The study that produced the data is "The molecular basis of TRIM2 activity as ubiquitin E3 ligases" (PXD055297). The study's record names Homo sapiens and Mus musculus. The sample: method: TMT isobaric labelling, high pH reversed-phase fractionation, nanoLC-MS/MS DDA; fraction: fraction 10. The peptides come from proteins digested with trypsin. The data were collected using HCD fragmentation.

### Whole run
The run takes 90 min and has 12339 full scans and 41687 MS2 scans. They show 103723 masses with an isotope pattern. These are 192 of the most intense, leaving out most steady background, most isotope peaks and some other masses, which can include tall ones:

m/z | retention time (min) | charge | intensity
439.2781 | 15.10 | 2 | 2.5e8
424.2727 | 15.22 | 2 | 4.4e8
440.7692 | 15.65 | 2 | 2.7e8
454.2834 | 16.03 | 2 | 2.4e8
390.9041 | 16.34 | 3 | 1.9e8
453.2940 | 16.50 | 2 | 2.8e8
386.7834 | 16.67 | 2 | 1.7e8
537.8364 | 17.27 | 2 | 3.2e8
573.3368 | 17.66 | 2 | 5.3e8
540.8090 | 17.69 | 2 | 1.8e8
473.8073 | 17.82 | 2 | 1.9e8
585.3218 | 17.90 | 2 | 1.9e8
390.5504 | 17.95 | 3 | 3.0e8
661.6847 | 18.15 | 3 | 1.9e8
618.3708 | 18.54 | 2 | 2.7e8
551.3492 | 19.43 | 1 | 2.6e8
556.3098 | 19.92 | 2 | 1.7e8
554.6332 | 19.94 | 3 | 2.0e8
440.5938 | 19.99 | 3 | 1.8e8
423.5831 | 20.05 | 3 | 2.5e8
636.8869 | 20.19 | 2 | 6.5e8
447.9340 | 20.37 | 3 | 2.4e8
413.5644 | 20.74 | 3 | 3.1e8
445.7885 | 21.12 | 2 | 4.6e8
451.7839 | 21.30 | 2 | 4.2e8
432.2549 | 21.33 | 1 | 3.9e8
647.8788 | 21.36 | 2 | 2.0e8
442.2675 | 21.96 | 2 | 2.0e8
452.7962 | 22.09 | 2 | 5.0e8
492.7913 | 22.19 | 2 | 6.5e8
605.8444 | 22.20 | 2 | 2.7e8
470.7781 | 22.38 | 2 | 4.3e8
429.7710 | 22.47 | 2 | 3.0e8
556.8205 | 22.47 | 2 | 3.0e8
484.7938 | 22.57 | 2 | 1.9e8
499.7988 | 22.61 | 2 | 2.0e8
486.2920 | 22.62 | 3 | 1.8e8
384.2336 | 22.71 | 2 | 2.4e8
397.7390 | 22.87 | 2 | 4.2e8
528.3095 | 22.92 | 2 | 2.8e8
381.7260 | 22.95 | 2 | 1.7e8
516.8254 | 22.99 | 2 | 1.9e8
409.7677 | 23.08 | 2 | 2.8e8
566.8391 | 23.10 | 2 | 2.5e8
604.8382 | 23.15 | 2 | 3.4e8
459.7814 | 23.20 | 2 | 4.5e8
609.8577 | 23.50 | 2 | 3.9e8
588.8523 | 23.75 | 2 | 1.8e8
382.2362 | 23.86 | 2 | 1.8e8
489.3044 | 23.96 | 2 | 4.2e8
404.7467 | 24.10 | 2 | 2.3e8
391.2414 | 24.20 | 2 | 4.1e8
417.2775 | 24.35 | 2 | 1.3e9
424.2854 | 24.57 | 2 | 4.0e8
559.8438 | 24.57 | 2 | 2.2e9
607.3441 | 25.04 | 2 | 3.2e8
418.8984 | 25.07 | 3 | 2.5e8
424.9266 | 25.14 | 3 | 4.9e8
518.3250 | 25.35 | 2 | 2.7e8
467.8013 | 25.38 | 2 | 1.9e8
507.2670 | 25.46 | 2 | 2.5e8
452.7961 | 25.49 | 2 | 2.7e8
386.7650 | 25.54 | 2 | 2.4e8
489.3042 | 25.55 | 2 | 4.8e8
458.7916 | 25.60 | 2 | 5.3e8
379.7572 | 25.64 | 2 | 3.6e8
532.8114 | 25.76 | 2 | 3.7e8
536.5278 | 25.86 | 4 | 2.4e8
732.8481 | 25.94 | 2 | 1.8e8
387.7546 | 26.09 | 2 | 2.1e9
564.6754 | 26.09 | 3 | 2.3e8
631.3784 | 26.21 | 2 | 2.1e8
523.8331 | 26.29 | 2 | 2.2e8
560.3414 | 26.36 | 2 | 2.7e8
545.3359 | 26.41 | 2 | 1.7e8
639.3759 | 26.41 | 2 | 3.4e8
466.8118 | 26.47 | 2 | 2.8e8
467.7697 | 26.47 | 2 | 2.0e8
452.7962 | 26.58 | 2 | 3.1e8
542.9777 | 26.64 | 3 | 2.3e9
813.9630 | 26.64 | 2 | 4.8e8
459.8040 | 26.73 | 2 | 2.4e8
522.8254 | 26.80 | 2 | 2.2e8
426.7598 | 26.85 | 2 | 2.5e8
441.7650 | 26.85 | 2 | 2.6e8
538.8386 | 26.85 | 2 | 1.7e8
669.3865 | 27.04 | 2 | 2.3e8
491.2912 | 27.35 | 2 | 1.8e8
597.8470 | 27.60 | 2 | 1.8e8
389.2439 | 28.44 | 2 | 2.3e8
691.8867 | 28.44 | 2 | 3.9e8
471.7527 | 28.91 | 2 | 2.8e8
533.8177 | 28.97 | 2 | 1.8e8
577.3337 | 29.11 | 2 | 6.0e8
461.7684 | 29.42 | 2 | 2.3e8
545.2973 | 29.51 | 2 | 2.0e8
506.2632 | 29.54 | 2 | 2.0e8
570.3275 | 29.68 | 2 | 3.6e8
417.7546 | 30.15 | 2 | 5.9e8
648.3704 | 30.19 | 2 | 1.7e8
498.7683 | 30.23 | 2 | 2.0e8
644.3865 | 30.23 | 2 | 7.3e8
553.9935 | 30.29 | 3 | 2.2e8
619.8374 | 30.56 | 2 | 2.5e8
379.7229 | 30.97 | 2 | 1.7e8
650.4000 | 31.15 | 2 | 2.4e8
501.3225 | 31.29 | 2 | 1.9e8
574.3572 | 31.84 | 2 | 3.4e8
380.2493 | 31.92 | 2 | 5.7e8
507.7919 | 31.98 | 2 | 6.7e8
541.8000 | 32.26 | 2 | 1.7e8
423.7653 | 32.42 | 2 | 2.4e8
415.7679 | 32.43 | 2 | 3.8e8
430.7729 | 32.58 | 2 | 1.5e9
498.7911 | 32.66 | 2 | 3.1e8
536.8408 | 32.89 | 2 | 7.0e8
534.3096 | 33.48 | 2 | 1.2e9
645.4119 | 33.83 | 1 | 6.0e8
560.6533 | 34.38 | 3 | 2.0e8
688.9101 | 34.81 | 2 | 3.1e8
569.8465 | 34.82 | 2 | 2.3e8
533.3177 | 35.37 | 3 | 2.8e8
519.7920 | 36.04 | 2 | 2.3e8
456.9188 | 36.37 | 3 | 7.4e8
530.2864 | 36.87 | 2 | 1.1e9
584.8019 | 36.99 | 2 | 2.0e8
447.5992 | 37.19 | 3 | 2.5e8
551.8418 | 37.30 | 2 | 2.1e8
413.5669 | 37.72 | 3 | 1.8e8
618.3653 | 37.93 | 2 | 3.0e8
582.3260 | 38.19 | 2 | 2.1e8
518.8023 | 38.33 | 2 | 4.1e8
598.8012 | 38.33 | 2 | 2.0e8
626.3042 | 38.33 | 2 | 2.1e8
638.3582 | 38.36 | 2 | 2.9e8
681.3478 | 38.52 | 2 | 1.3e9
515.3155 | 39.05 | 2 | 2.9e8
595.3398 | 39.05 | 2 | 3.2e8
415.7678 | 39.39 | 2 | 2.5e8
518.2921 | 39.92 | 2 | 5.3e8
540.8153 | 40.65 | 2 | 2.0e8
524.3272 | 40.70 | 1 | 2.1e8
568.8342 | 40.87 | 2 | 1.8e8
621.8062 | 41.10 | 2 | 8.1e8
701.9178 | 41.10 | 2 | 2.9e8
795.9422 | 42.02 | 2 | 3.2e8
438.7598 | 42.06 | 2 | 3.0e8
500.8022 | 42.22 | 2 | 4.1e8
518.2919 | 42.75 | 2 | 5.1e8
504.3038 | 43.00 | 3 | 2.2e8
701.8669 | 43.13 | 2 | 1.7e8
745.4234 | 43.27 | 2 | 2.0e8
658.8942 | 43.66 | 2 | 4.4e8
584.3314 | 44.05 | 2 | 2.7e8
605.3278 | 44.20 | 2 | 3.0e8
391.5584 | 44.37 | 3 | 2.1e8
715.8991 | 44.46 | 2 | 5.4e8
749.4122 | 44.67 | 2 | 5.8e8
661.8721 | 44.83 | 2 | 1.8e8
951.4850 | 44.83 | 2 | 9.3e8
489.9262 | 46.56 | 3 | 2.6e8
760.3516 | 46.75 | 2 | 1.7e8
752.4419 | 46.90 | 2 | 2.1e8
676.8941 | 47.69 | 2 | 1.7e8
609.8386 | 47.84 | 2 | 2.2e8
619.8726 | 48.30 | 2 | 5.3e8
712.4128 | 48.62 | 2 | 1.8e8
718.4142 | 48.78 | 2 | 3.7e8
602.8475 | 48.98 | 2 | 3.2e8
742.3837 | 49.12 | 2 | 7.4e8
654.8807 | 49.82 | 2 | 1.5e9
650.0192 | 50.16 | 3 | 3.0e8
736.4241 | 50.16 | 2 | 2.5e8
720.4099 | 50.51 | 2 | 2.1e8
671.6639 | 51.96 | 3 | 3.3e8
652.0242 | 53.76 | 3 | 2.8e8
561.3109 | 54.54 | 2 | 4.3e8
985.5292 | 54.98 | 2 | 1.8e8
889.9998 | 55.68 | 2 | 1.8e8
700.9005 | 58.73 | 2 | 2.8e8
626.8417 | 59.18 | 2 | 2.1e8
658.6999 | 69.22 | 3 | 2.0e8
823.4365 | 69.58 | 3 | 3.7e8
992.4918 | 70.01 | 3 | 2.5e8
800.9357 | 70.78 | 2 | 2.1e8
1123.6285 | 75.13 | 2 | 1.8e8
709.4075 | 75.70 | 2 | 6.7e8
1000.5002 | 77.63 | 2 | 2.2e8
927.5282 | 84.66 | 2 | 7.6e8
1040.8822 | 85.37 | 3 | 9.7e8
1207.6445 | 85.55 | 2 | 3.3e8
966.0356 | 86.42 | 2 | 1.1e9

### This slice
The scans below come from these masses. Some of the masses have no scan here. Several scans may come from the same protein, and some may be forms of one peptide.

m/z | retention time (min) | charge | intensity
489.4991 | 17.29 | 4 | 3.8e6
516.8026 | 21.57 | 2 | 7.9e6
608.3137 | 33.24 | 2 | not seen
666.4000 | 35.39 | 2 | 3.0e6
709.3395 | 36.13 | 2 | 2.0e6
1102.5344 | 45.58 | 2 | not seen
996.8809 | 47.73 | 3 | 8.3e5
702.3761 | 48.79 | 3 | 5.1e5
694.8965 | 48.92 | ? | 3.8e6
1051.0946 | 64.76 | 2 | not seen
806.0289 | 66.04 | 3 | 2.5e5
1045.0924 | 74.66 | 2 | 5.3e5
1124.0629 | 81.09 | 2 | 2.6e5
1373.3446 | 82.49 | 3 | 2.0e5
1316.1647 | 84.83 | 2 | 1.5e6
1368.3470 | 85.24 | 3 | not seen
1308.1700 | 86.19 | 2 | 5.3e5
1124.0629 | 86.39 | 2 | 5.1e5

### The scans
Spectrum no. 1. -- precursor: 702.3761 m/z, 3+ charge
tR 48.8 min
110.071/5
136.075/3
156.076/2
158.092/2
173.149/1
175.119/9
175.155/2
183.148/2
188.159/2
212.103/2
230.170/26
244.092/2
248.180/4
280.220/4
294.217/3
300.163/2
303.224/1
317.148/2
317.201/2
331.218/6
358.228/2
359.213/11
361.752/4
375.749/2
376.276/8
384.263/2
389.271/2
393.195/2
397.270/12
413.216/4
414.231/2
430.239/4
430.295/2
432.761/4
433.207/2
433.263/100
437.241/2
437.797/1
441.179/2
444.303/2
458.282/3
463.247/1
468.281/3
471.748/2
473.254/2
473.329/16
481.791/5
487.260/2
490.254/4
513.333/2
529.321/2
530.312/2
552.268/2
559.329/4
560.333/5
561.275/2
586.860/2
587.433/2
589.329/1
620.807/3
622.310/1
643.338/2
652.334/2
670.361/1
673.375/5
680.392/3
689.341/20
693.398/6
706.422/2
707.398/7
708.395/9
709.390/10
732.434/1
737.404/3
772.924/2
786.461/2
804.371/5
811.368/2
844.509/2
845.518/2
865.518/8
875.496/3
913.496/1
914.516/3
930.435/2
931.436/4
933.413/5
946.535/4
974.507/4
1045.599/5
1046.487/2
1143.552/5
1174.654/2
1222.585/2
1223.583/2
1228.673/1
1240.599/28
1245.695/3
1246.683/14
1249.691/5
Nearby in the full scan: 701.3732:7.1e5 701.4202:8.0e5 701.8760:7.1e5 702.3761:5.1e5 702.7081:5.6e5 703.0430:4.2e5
Top hit: (+229.16)-K(+229.16)YDPPLEDGAMPSAR
Reliability: high, 99%
Protein: F-actin-capping protein subunit beta (Capzb, P47757)
Labelled peaks:
imm(Y) 136.075
y1-NH3 158.092
y1 175.119
tag ion 230.170
internal DGA 244.092
b1++ 294.217
b2++ 375.749
y4-NH3 413.216
y4 430.239
b3++ 433.263
internal PPLE 437.241
b4++ 481.791
b5++ 530.312
internal PPLED 552.268
y5 561.275
b6++ 586.860
b1 587.433
y12++ 620.807
y7 689.341
b9++ 737.404
b10++ 772.924
y8 804.371
b3 865.518
y9 933.413
y10 1046.487
y11 1143.552
y12-H2O 1222.585
y12-NH3 1223.583
y12 1240.599

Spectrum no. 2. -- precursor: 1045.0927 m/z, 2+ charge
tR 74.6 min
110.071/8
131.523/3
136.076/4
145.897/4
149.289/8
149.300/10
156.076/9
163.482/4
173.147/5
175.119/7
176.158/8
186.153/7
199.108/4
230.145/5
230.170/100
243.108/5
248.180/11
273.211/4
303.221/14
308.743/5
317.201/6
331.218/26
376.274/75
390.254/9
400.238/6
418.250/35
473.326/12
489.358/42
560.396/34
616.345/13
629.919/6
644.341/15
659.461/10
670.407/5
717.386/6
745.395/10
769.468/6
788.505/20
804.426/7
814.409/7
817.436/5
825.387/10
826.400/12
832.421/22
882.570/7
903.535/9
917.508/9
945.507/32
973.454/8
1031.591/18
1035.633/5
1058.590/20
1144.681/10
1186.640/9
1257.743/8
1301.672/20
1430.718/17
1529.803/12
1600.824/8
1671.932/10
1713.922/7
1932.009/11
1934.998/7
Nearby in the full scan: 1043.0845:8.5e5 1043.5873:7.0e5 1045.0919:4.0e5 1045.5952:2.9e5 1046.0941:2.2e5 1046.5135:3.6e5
Top hit: (+229.16)-TSPETSLIQDEVALK(+229.16)
Reliability: high, 99%
Protein: Microtubule-associated protein 2 (Map2, P20357)
Labelled peaks:
tag ion 230.170
a1 303.221
b1 331.218
y1 376.274
a2 390.254
b2-H2O 400.238
b2 418.250
y2 489.358
y3 560.396
a4 616.345
b4 644.341
y4 659.461
b5 745.395
y5 788.505
a6 804.426
b6-H2O 814.409
b6 832.421
y6 903.535
a7 917.508
b7 945.507
y7 1031.591
b8 1058.590
y8 1144.681
b9 1186.640
y9 1257.743
b10 1301.672
b11 1430.718
b12 1529.803
b13 1600.824
y13 1671.932
b14 1713.922

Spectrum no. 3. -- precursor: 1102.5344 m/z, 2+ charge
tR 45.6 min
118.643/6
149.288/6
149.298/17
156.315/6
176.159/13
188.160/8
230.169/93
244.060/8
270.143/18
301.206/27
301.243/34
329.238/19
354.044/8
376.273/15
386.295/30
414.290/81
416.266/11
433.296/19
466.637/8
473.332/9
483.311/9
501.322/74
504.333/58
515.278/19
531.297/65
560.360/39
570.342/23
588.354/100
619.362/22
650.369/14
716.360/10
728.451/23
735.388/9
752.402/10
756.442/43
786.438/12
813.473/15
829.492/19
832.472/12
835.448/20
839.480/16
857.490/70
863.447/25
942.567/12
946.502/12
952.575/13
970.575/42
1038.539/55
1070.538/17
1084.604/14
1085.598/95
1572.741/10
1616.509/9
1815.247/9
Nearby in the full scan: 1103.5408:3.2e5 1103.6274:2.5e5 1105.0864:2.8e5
Top hit: (+229.16)-VSDFGQM(+15.99)ASGM(+15.99)NVDAGK(+229.16)
Reliability: high, 99%
Protein: Microtubule-associated protein 2 (Map2, P20357)
Labelled peaks:
tag ion 230.169
a1 301.243
b1 329.238
y1 376.273
b2 416.266
y2 433.296
y3 504.333
b3 531.297
y4 619.362
b5 735.388
y6 832.472
a6 835.448
b6 863.447
prec-CH4SO++ 1070.538

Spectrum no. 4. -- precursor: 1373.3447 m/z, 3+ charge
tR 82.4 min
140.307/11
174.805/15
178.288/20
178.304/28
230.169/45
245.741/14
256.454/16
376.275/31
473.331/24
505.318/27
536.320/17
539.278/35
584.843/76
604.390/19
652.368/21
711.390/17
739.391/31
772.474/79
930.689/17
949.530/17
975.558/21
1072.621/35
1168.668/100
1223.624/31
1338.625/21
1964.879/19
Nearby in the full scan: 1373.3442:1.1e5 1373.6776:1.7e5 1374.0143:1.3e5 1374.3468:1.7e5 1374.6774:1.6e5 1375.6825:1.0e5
Top hit: (+229.16)-GHDLSPLASDILTNTSGSM(+15.99)DEGDDYLPPTTPAVEK(+229.16)
Reliability: fairly high, 90%
Protein: Microtubule-associated protein 2 (Map2, P20357)
Labelled peaks:
tag ion 230.169
y1 376.275
y2 505.318
y8++ 536.320
b3 539.278
y9++ 584.843
y3 604.390
b4 652.368
b5 739.391
y5 772.474
b7 949.530
y9 1168.668

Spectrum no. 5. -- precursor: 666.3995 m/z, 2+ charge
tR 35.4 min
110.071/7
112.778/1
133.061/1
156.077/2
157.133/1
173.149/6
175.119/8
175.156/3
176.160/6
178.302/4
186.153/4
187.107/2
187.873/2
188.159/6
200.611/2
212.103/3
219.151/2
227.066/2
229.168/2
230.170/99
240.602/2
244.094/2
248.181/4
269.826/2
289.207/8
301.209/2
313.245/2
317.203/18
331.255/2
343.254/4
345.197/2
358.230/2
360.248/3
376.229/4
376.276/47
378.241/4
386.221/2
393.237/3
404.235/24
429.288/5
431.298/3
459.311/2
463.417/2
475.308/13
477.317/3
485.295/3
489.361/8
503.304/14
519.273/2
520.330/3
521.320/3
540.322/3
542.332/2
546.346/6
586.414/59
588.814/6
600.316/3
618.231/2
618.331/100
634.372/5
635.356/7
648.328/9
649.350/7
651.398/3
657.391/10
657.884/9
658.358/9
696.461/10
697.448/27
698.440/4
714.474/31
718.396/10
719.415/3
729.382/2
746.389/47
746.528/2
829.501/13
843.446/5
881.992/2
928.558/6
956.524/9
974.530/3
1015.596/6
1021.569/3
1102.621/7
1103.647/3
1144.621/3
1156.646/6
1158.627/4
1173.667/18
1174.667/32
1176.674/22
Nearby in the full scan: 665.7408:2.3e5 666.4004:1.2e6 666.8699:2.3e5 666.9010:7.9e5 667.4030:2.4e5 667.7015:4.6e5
Top hit: (+229.16)-SSVDQPLK(+229.16)
Reliability: high, 99%
Protein: F-actin-capping protein subunit beta (Capzb, P47757)
Labelled peaks:
internal SV 187.107
tag ion 230.170
internal DQ 244.094
a1 289.207
b1 317.203
y1 376.276
b2-H2O 386.221
b2 404.235
a3 475.308
b3-H2O 485.295
y2 489.361
b3 503.304
y3 586.414
b4-H2O 600.316
b4 618.331
prec-H2O++ 657.391
prec-NH3++ 657.884
y4-H2O 696.461
y4-NH3 697.448
y4 714.474
a5 718.396
b5 746.389
y5 829.501
b6 843.446
b7 956.524
y7 1015.596

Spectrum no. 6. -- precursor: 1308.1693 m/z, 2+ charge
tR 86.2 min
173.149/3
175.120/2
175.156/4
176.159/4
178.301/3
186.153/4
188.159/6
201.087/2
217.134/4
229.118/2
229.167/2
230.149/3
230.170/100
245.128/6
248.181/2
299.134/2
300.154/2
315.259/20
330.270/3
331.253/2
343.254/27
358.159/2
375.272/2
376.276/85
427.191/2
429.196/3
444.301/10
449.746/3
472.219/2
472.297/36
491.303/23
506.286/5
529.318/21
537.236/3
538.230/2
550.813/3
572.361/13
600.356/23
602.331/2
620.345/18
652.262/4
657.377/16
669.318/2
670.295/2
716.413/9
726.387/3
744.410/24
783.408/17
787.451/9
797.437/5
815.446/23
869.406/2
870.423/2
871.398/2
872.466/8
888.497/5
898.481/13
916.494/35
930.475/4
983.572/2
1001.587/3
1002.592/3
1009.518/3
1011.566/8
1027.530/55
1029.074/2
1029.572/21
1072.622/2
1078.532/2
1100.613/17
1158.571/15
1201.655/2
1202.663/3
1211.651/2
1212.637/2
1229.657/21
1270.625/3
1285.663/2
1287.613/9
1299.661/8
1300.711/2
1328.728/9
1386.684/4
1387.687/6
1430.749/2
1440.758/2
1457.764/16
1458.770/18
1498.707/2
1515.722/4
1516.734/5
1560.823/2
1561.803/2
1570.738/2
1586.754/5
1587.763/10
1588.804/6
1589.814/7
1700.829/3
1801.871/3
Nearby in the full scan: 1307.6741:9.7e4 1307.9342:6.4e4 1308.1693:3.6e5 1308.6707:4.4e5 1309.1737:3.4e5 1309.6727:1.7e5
Top hit: (+229.16)-LEGAGSATIAEVEMPFYEDK(+229.16)
Reliability: high, 99%
Protein: Microtubule-associated protein 2 (Map2, P20357)
Labelled peaks:
internal AE 201.087
internal PF-CO 217.134
internal EV 229.118
tag ion 230.170
internal PF 245.128
internal AEV 300.154
a1 315.259
b1 343.254
internal EVE 358.159
y1 376.276
internal AEVE 429.196
a2 444.301
b2 472.297
y2 491.303
b3 529.318
internal PFYE 537.236
a4 572.361
b4 600.356
y3-H2O 602.331
y3 620.345
internal PFYED 652.262
b5 657.377
a6 716.413
b6 744.410
y4 783.408
a7 787.451
b7-H2O 797.437
b7 815.446
a8 888.497
b8-H2O 898.481
b8 916.494
y5 930.475
a9 1001.587
a9 isotope 1002.592
y6-H2O 1009.518
b9-H2O 1011.566
y6 1027.530
b9 1029.572
a10 1072.622
b10 1100.613
y7 1158.571
a11 1201.655
a11 isotope 1202.663
b11-H2O 1211.651
b11 1229.657
y8 1287.613
prec-NH3++ 1299.661
b12 1328.728
y9 1386.684
y9 isotope 1387.687
b13 1457.764
b13 isotope 1458.770
y10-NH3 1498.707
y10 1515.722
y10 isotope 1516.734
a14 1560.823
y11 1586.754
y11 isotope 1587.763
b14 1588.804
b14 isotope 1589.814

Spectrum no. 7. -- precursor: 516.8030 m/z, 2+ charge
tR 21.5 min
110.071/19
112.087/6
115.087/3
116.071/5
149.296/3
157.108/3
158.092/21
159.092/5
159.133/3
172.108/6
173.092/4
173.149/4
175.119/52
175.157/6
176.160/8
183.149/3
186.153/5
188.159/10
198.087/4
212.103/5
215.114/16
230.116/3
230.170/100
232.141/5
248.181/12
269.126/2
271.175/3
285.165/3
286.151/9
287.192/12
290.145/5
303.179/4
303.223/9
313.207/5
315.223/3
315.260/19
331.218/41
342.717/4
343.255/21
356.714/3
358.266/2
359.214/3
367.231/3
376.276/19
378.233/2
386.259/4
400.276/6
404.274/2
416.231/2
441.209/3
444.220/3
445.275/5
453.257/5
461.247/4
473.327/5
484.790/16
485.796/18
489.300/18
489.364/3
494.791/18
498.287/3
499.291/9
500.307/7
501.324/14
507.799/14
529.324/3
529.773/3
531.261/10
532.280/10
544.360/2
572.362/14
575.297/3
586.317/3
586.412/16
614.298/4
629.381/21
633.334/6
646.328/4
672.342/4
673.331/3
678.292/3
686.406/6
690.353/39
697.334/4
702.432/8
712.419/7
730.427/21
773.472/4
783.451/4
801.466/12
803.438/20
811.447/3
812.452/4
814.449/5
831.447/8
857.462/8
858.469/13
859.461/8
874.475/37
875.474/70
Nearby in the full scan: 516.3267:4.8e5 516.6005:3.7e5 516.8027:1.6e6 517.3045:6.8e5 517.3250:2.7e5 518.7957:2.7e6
Top hit: (+229.16)-LGTAGTAGR
Reliability: high, 99%
Protein: Proto-oncogene Wnt-1 (Wnt1, P04426)
Labelled peaks:
imm(R-NH3) 112.087
y1-H2O 157.108
y1-NH3 158.092
y1 175.119
internal GTA-H2O 212.103
y2-NH3 215.114
internal GTA 230.116
tag ion 230.170
y2 232.141
y3-NH3 286.151
y3 303.179
a1 315.260
b1 343.255
b2 400.276
y5-NH3 444.220
y5 461.247
a3 473.327
b3 501.324
prec-H2O++ 507.799
y6 532.280
b4 572.362
b5 629.381
y7 633.334
y8-H2O 672.342
y8-NH3 673.331
y8 690.353
a6 702.432
b6-H2O 712.419
b6 730.427
a7 773.472
b7-H2O 783.451
b7 801.466

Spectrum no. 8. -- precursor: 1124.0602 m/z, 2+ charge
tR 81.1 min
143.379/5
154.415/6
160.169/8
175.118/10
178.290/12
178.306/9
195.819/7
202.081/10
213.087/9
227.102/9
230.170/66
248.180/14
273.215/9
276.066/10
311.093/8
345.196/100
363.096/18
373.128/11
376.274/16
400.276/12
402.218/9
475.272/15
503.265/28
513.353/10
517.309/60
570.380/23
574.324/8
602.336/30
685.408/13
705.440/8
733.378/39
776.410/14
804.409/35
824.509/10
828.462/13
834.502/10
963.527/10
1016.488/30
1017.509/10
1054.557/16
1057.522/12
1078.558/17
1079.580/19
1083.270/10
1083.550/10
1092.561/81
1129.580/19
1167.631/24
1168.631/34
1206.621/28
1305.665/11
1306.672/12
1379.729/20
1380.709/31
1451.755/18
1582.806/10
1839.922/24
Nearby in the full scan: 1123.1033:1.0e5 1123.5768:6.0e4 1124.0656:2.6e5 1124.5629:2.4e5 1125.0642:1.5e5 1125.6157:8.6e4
Top hit: (+229.16)-N(+0.98)GTVMAPDLPEM(+15.99)LDLAGTR
Reliability: fairly high, 95%
Protein: Microtubule-associated protein 2 (Map2, P20357)
Labelled peaks:
y1 175.118
tag ion 230.170
b1 345.196
b2 402.218
a3 475.272
b3 503.265
y5 517.309
b4 602.336
b5 733.378
b6 804.409
b8 1016.488
y10-CH4SO 1054.557
b9 1129.580
y11-CH4SO 1167.631
y11-CH4SO isotope 1168.631

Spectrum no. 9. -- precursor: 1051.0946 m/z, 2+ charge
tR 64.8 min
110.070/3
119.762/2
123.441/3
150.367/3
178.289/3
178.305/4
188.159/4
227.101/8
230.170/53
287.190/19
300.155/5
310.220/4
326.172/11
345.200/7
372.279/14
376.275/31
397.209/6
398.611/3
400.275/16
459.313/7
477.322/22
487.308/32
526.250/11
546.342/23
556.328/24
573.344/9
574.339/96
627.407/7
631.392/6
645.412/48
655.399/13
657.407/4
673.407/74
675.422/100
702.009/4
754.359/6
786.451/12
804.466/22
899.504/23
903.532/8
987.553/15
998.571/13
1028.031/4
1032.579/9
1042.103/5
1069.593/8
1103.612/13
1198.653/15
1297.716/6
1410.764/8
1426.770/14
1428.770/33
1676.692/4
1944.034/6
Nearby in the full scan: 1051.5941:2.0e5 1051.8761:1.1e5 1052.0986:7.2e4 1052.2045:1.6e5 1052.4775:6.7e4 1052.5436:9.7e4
Top hit: (+229.16)-GLSSVPEVAEVEPTTK(+229.16)
Reliability: high, 99%
Protein: Microtubule-associated protein 2 (Map2, P20357)
Labelled peaks:
internal PE 227.101
tag ion 230.170
b1 287.190
internal EVA 300.155
internal VPE 326.172
a2 372.279
y1 376.275
internal PEVA 397.209
b2 400.275
a3 459.313
y2 477.322
b3 487.308
internal PEVAE 526.250
a4 546.342
b4-H2O 556.328
b4 574.339
a5 645.412
b5-H2O 655.399
y4-H2O 657.407
b5 673.407
y4 675.422
y5-H2O 786.451
y5 804.466
b7 899.504
y6 903.532
b8 998.571
y7 1032.579
y8 1103.612
b10 1198.653
b11 1297.716
y11-H2O 1410.764
b12 1426.770
y11 1428.770

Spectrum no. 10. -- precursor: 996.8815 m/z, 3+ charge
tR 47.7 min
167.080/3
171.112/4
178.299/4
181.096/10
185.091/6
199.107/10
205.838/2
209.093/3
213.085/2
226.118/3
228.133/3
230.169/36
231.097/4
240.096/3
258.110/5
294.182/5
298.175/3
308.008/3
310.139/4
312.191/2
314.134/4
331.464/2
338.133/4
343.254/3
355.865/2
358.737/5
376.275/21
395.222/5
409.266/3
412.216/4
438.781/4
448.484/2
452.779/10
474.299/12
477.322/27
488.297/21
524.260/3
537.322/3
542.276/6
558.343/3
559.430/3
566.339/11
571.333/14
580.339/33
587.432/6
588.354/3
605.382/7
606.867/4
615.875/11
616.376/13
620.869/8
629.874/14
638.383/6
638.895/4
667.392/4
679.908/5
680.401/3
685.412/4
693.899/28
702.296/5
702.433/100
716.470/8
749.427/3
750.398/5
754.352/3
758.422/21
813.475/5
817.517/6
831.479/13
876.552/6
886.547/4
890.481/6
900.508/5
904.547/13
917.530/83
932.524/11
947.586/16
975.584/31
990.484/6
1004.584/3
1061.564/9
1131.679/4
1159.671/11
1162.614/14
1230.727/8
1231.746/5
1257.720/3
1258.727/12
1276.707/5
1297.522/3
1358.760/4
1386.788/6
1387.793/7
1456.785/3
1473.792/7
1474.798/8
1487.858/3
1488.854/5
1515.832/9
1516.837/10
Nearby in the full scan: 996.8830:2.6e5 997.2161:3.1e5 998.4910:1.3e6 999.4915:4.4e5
Top hit: (+229.16)-K(+229.16)ETSAPSVQEPTLTETEPQTK(+229.16)
Reliability: high, 99%
Protein: Microtubule-associated protein 2 (Map2, P20357)
Labelled peaks:
internal PS-H2O 167.080
internal PT-CO 171.112
internal PT-H2O 181.096
internal PS 185.091
internal PT 199.107
internal ET-H2O 213.085
internal PQ 226.118
internal VQ 228.133
tag ion 230.169
internal ET 231.097
internal QE-H2O 240.096
internal QE 258.110
internal PTL-H2O 294.182
internal PTL 312.191
b2++ 358.737
y1 376.275
b3++ 409.266
internal PSVQ 412.216
b4++ 452.779
y2 477.322
b5++ 488.297
a1 559.430
b7-H2O++ 571.333
b7++ 580.339
b1 587.432
y3-NH3 588.354
y3 605.382
b8-H2O++ 620.869
b8++ 629.874
y4-NH3 685.412
b9++ 693.899
y4 702.433
b2 716.470
b10++ 758.422
y5-H2O 813.475
b3 817.517
y5 831.479
a4 876.552
b4-H2O 886.547
b4 904.547
y6 932.524
a5 947.586
b5 975.584
y7 1061.564
a7 1131.679
b7 1159.671
y8 1162.614
b8 1258.727
b9 1386.788
b9 isotope 1387.793
y11-NH3 1456.785
y11 1473.792
y11 isotope 1474.798
b10 1515.832
b10 isotope 1516.837

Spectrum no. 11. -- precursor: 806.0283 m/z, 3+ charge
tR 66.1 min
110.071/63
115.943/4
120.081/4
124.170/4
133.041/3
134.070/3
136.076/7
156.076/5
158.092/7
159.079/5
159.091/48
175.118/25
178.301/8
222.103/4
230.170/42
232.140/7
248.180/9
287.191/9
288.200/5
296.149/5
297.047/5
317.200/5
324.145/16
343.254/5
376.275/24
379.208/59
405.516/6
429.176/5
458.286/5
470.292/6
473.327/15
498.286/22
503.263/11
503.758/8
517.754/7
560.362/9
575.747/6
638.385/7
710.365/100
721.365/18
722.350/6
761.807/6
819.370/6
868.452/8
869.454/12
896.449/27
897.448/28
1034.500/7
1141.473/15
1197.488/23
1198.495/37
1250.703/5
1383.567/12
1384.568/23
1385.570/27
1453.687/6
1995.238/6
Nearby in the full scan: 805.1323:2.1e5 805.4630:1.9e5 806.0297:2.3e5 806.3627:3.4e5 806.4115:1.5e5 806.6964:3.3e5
Top hit: (+229.16)-GPGGPDWHWGGC(+57.02)SDNIDFGR
Reliability: high, 99%
Protein: Proto-oncogene Wnt-1 (Wnt1, P04426)
Labelled peaks:
imm(H) 110.071
imm(F) 120.081
y1-NH3 158.092
imm(W) 159.091
y1 175.118
tag ion 230.170
y2 232.140
b1 287.191
internal WH-CO 296.149
internal WH 324.145
y3 379.208
a4 470.292
b4 498.286
b6 710.365
y6 721.365
a7 868.452
b7 896.449
b7 isotope 897.448
y11 1197.488
y12 1383.567

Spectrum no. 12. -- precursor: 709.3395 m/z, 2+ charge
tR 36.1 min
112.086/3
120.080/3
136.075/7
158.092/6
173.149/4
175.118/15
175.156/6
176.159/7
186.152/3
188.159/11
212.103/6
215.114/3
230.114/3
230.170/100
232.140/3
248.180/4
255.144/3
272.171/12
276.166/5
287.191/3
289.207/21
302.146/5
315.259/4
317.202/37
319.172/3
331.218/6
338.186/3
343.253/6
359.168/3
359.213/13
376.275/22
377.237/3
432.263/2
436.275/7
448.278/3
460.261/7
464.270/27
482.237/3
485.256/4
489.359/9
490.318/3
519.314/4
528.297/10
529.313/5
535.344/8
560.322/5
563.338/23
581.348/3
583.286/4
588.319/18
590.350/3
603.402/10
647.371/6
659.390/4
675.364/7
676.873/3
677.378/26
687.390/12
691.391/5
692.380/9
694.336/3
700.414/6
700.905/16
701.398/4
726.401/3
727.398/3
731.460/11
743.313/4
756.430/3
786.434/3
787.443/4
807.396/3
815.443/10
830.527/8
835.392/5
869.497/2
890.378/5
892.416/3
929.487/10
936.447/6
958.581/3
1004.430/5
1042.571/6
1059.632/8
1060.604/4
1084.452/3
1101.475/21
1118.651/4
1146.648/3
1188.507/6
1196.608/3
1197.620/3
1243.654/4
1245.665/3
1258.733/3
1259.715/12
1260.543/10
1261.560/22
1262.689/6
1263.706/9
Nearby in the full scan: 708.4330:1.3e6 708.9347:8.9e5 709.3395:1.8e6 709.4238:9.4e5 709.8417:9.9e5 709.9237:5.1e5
Top hit: (+229.16)-SPNFC(+57.02)TYSGR
Reliability: high, 99%
Protein: Proto-oncogene Wnt-1 (Wnt1, P04426)
Labelled peaks:
imm(R-NH3) 112.086
imm(F) 120.080
imm(Y) 136.075
y1-NH3 158.092
y1 175.118
y2-NH3 215.114
tag ion 230.170
y2 232.140
a1 289.207
y3-NH3 302.146
b1 317.202
y3 319.172
internal PNF 359.168
y4 482.237
b3 528.297
y5 583.286
a4 647.371
b4 675.364
y6 743.313
a5 807.396
b5 835.392
y7 890.378
b6 936.447
y8 1004.430
y9-NH3 1084.452
y9 1101.475

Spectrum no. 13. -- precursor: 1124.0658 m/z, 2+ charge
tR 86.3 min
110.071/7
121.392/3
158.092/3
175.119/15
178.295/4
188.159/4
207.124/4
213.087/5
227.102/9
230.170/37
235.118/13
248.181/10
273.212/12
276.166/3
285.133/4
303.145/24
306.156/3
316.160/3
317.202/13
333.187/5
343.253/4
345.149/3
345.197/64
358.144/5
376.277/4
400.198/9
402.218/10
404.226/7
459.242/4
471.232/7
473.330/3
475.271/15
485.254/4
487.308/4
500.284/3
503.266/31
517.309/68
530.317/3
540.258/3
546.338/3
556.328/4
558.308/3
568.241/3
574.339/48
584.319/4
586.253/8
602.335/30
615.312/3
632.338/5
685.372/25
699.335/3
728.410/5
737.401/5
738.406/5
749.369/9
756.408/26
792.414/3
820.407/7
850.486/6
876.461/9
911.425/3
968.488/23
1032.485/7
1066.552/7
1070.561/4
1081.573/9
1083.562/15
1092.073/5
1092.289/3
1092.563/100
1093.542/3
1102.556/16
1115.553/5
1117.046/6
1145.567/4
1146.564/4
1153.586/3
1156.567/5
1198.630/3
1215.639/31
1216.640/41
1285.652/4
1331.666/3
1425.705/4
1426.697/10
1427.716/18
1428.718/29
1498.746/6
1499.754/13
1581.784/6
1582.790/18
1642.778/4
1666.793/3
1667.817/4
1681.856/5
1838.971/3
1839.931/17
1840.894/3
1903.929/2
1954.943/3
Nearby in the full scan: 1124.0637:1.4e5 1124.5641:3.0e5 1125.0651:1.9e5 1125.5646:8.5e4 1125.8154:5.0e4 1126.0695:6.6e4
The same precursor as scan 8, but 5 min later. A modification may sit on another residue here, which would move the fragments between the two sites. The peaks in common include that scan's b1, b2, b3, b4, y1 and y5.
Top hit: (+229.16)-N(+0.98)GTVM(+15.99)APDLPEMLDLAGTR
Reliability: high, 99%
Protein: Microtubule-associated protein 2 (Map2, P20357)
Labelled peaks:
y1-NH3 158.092
y1 175.119
tag ion 230.170
y2 276.166
y3-NH3 316.160
a1 317.202
y3 333.187
b1 345.197
internal PEM 358.144
b2 402.218
y4 404.226
a3 475.271
b3-H2O 485.254
y5-NH3 500.284
b3 503.266
y5 517.309
a4 574.339
b4-H2O 584.319
internal PEMLD 586.253
b4 602.335
y6-NH3 615.312
y6 632.338
b5-CH4SO 685.372
internal PEMLDL 699.335
b5 749.369
b6-CH4SO 756.408
a6 792.414
b6 820.407
y8 876.461
b8-CH4SO 968.488
b8 1032.485
b9-CH4SO 1081.573
y10 1102.556
prec-NH3++ 1115.553
b9 1145.567
b9 isotope 1146.564
y11 1215.639
y11 isotope 1216.640
y13 1427.716
y13 isotope 1428.718
y14 1498.746
y15-CH4SO 1581.784
b17-NH3 1954.943

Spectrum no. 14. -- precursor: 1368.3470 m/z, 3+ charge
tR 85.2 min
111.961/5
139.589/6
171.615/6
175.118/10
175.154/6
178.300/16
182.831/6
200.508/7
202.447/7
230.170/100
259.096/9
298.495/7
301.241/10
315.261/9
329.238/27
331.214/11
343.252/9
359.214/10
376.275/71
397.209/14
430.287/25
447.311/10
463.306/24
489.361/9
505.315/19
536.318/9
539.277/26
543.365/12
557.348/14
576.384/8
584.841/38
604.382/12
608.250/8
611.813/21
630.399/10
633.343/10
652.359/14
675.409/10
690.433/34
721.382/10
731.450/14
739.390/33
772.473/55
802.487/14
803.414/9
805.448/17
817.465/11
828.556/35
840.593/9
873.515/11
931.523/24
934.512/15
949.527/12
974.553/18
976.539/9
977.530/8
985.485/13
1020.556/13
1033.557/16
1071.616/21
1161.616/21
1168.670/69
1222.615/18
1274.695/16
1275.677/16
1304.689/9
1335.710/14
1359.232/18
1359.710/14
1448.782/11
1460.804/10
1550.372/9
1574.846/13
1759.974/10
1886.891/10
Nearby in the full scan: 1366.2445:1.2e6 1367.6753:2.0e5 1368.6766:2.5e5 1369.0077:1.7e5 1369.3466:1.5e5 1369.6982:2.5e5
Top hit: (+229.16)-GHDLSPLASDILTNTSGSMDEGDDYLPPTTPAVEK(+229.16) selected as M+1
Reliability: fairly high, 90%
Protein: Microtubule-associated protein 2 (Map2, P20357)
Labelled peaks:
tag ion 230.170
y1 376.275
internal PPTT 397.209
y2 505.315
y8++ 536.318
b3 539.277
y9++ 584.841
y3 604.382
b10++ 611.813
b4 652.359
y4 675.409
b5-H2O 721.382
b5 739.390
y5 772.473
y6 873.515
b7-H2O 931.523
b7 949.527
y7 974.553
b8 1020.556
y8 1071.616
y9 1168.670
b10 1222.615
b11 1335.710
b12 1448.782

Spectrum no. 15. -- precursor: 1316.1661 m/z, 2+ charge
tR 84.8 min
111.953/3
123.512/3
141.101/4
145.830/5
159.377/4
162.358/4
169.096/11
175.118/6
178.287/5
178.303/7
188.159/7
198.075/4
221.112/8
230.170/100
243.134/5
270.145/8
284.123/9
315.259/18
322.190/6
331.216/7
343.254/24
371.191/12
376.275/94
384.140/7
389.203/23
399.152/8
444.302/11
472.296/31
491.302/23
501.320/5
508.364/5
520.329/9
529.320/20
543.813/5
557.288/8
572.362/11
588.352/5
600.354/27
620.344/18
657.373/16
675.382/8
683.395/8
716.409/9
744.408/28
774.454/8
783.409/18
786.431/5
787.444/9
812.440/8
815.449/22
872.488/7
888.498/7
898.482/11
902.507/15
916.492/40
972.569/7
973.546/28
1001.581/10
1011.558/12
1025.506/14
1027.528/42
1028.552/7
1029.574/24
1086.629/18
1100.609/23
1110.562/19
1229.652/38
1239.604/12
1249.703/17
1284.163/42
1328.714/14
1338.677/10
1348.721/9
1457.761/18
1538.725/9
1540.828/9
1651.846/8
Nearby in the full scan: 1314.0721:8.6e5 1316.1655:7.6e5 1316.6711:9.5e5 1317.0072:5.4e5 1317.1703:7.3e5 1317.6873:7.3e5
Compared with scan 6, this peptide measures about 15.99 Da heavier. Recurring here: that scan's b11, b12, b13, y1, y2, y3, y4 and y6.
Top hit: (+229.16)-LEGAGSATIAEVEM(+15.99)PFYEDK(+229.16)
Reliability: high, 99%
Protein: Microtubule-associated protein 2 (Map2, P20357)
Labelled peaks:
tag ion 230.170
a1 315.259
b1 343.254
y1 376.275
a2 444.302
b2 472.296
y2 491.302
a3 501.320
b3 529.320
a4 572.362
b4 600.354
y3 620.344
b5 657.373
a6 716.409
b6 744.408
y4 783.409
a7 787.444
b7 815.449
a8 888.498
b8-H2O 898.482
b8 916.492
a9 1001.581
b9-H2O 1011.558
y6 1027.528
b9 1029.574
b10 1100.609
y7-CH4SO 1110.562
b11 1229.652
y8-CH4SO 1239.604
prec-CH4SO++ 1284.163
b12 1328.714
y9-CH4SO 1338.677
b13 1457.761
y12-CH4SO 1651.846

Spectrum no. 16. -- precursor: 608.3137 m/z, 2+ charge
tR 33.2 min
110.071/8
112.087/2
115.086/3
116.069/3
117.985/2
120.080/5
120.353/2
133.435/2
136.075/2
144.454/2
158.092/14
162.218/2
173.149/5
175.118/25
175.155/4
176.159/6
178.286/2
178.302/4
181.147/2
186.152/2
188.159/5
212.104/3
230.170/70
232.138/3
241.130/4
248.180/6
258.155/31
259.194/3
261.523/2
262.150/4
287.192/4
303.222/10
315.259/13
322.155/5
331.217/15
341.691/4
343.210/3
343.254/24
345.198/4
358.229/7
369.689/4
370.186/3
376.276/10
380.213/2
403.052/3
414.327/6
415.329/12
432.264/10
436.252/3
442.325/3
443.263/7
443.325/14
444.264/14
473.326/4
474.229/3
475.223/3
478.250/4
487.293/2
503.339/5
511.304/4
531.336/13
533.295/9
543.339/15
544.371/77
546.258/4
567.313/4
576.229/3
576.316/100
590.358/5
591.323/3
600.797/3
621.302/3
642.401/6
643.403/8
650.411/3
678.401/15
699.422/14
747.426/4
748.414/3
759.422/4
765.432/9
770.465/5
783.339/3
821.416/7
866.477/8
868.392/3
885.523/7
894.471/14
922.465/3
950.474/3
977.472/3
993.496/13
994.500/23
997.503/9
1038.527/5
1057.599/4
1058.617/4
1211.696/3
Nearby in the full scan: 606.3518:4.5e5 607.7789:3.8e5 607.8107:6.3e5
Top hit: (+229.16)-TTVFSEM(+15.99)R
Reliability: high, 99%
Protein: Proto-oncogene Wnt-1 (Wnt1, P04426)
Labelled peaks:
imm(R-NH3) 112.087
imm(F) 120.080
y1-NH3 158.092
y1 175.118
tag ion 230.170
y2-CH4SO 258.155
a1 303.222
y2 322.155
b1 331.217
b2 432.264
y4-CH4SO 474.229
a3 503.339
b3 531.336
prec-CH4SO++ 576.316
y5-CH4SO 621.302
b4 678.401
b5-H2O 747.426
b5 765.432
y7-CH4SO 821.416
a6 866.477
y7-NH3 868.392
b6 894.471

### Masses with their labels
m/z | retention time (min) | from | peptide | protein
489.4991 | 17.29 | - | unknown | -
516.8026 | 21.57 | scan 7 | (+229.16)-LGTAGTAGR | Wnt1
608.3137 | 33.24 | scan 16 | (+229.16)-TTVFSEM(+15.99)R | Wnt1
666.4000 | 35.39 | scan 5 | (+229.16)-SSVDQPLK(+229.16) | Capzb
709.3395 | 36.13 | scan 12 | (+229.16)-SPNFC(+57.02)TYSGR | Wnt1
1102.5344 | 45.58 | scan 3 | (+229.16)-VSDFGQM(+15.99)ASGM(+15.99)NVDAGK(+229.16) | Map2
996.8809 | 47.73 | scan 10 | (+229.16)-K(+229.16)ETSAPSVQEPTLTETEPQTK(+229.16) | Map2
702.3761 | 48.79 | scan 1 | (+229.16)-K(+229.16)YDPPLEDGAMPSAR | Capzb
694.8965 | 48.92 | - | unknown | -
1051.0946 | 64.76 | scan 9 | (+229.16)-GLSSVPEVAEVEPTTK(+229.16) | Map2
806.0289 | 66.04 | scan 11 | (+229.16)-GPGGPDWHWGGC(+57.02)SDNIDFGR | Wnt1
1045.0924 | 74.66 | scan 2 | (+229.16)-TSPETSLIQDEVALK(+229.16) | Map2
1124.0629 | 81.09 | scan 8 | (+229.16)-N(+0.98)GTVMAPDLPEM(+15.99)LDLAGTR | Map2
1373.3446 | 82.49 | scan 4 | (+229.16)-GHDLSPLASDILTNTSGSM(+15.99)DEGDDYLPPTTPAVEK(+229.16) | Map2
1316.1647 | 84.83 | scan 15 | (+229.16)-LEGAGSATIAEVEM(+15.99)PFYEDK(+229.16) | Map2
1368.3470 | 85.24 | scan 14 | (+229.16)-GHDLSPLASDILTNTSGSMDEGDDYLPPTTPAVEK(+229.16) selected as M+1 | Map2
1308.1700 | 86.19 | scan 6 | (+229.16)-LEGAGSATIAEVEMPFYEDK(+229.16) | Map2
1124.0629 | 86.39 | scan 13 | (+229.16)-N(+0.98)GTVM(+15.99)APDLPEMLDLAGTR | Map2

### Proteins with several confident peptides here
- Scans 1 and 5: 2 peptides of F-actin-capping protein subunit beta (Capzb, P47757). These scans cover residues 41-48 and 78-92 of its 277 residues.
- Scans 2, 3, 4, 6, 8, 9, 10, 13, 14 and 15: 7 peptides of Microtubule-associated protein 2 (Map2, P20357). These scans cover residues 419-439, 545-564, 722-756, 800-818, 1020-1035, 1056-1072 and 1160-1174 of its 1828 residues.
- Scans 7, 11, 12 and 16: 4 peptides of Proto-oncogene Wnt-1 (Wnt1, P04426). These scans cover residues 159-178, 208-215 and 295-313 of its 370 residues.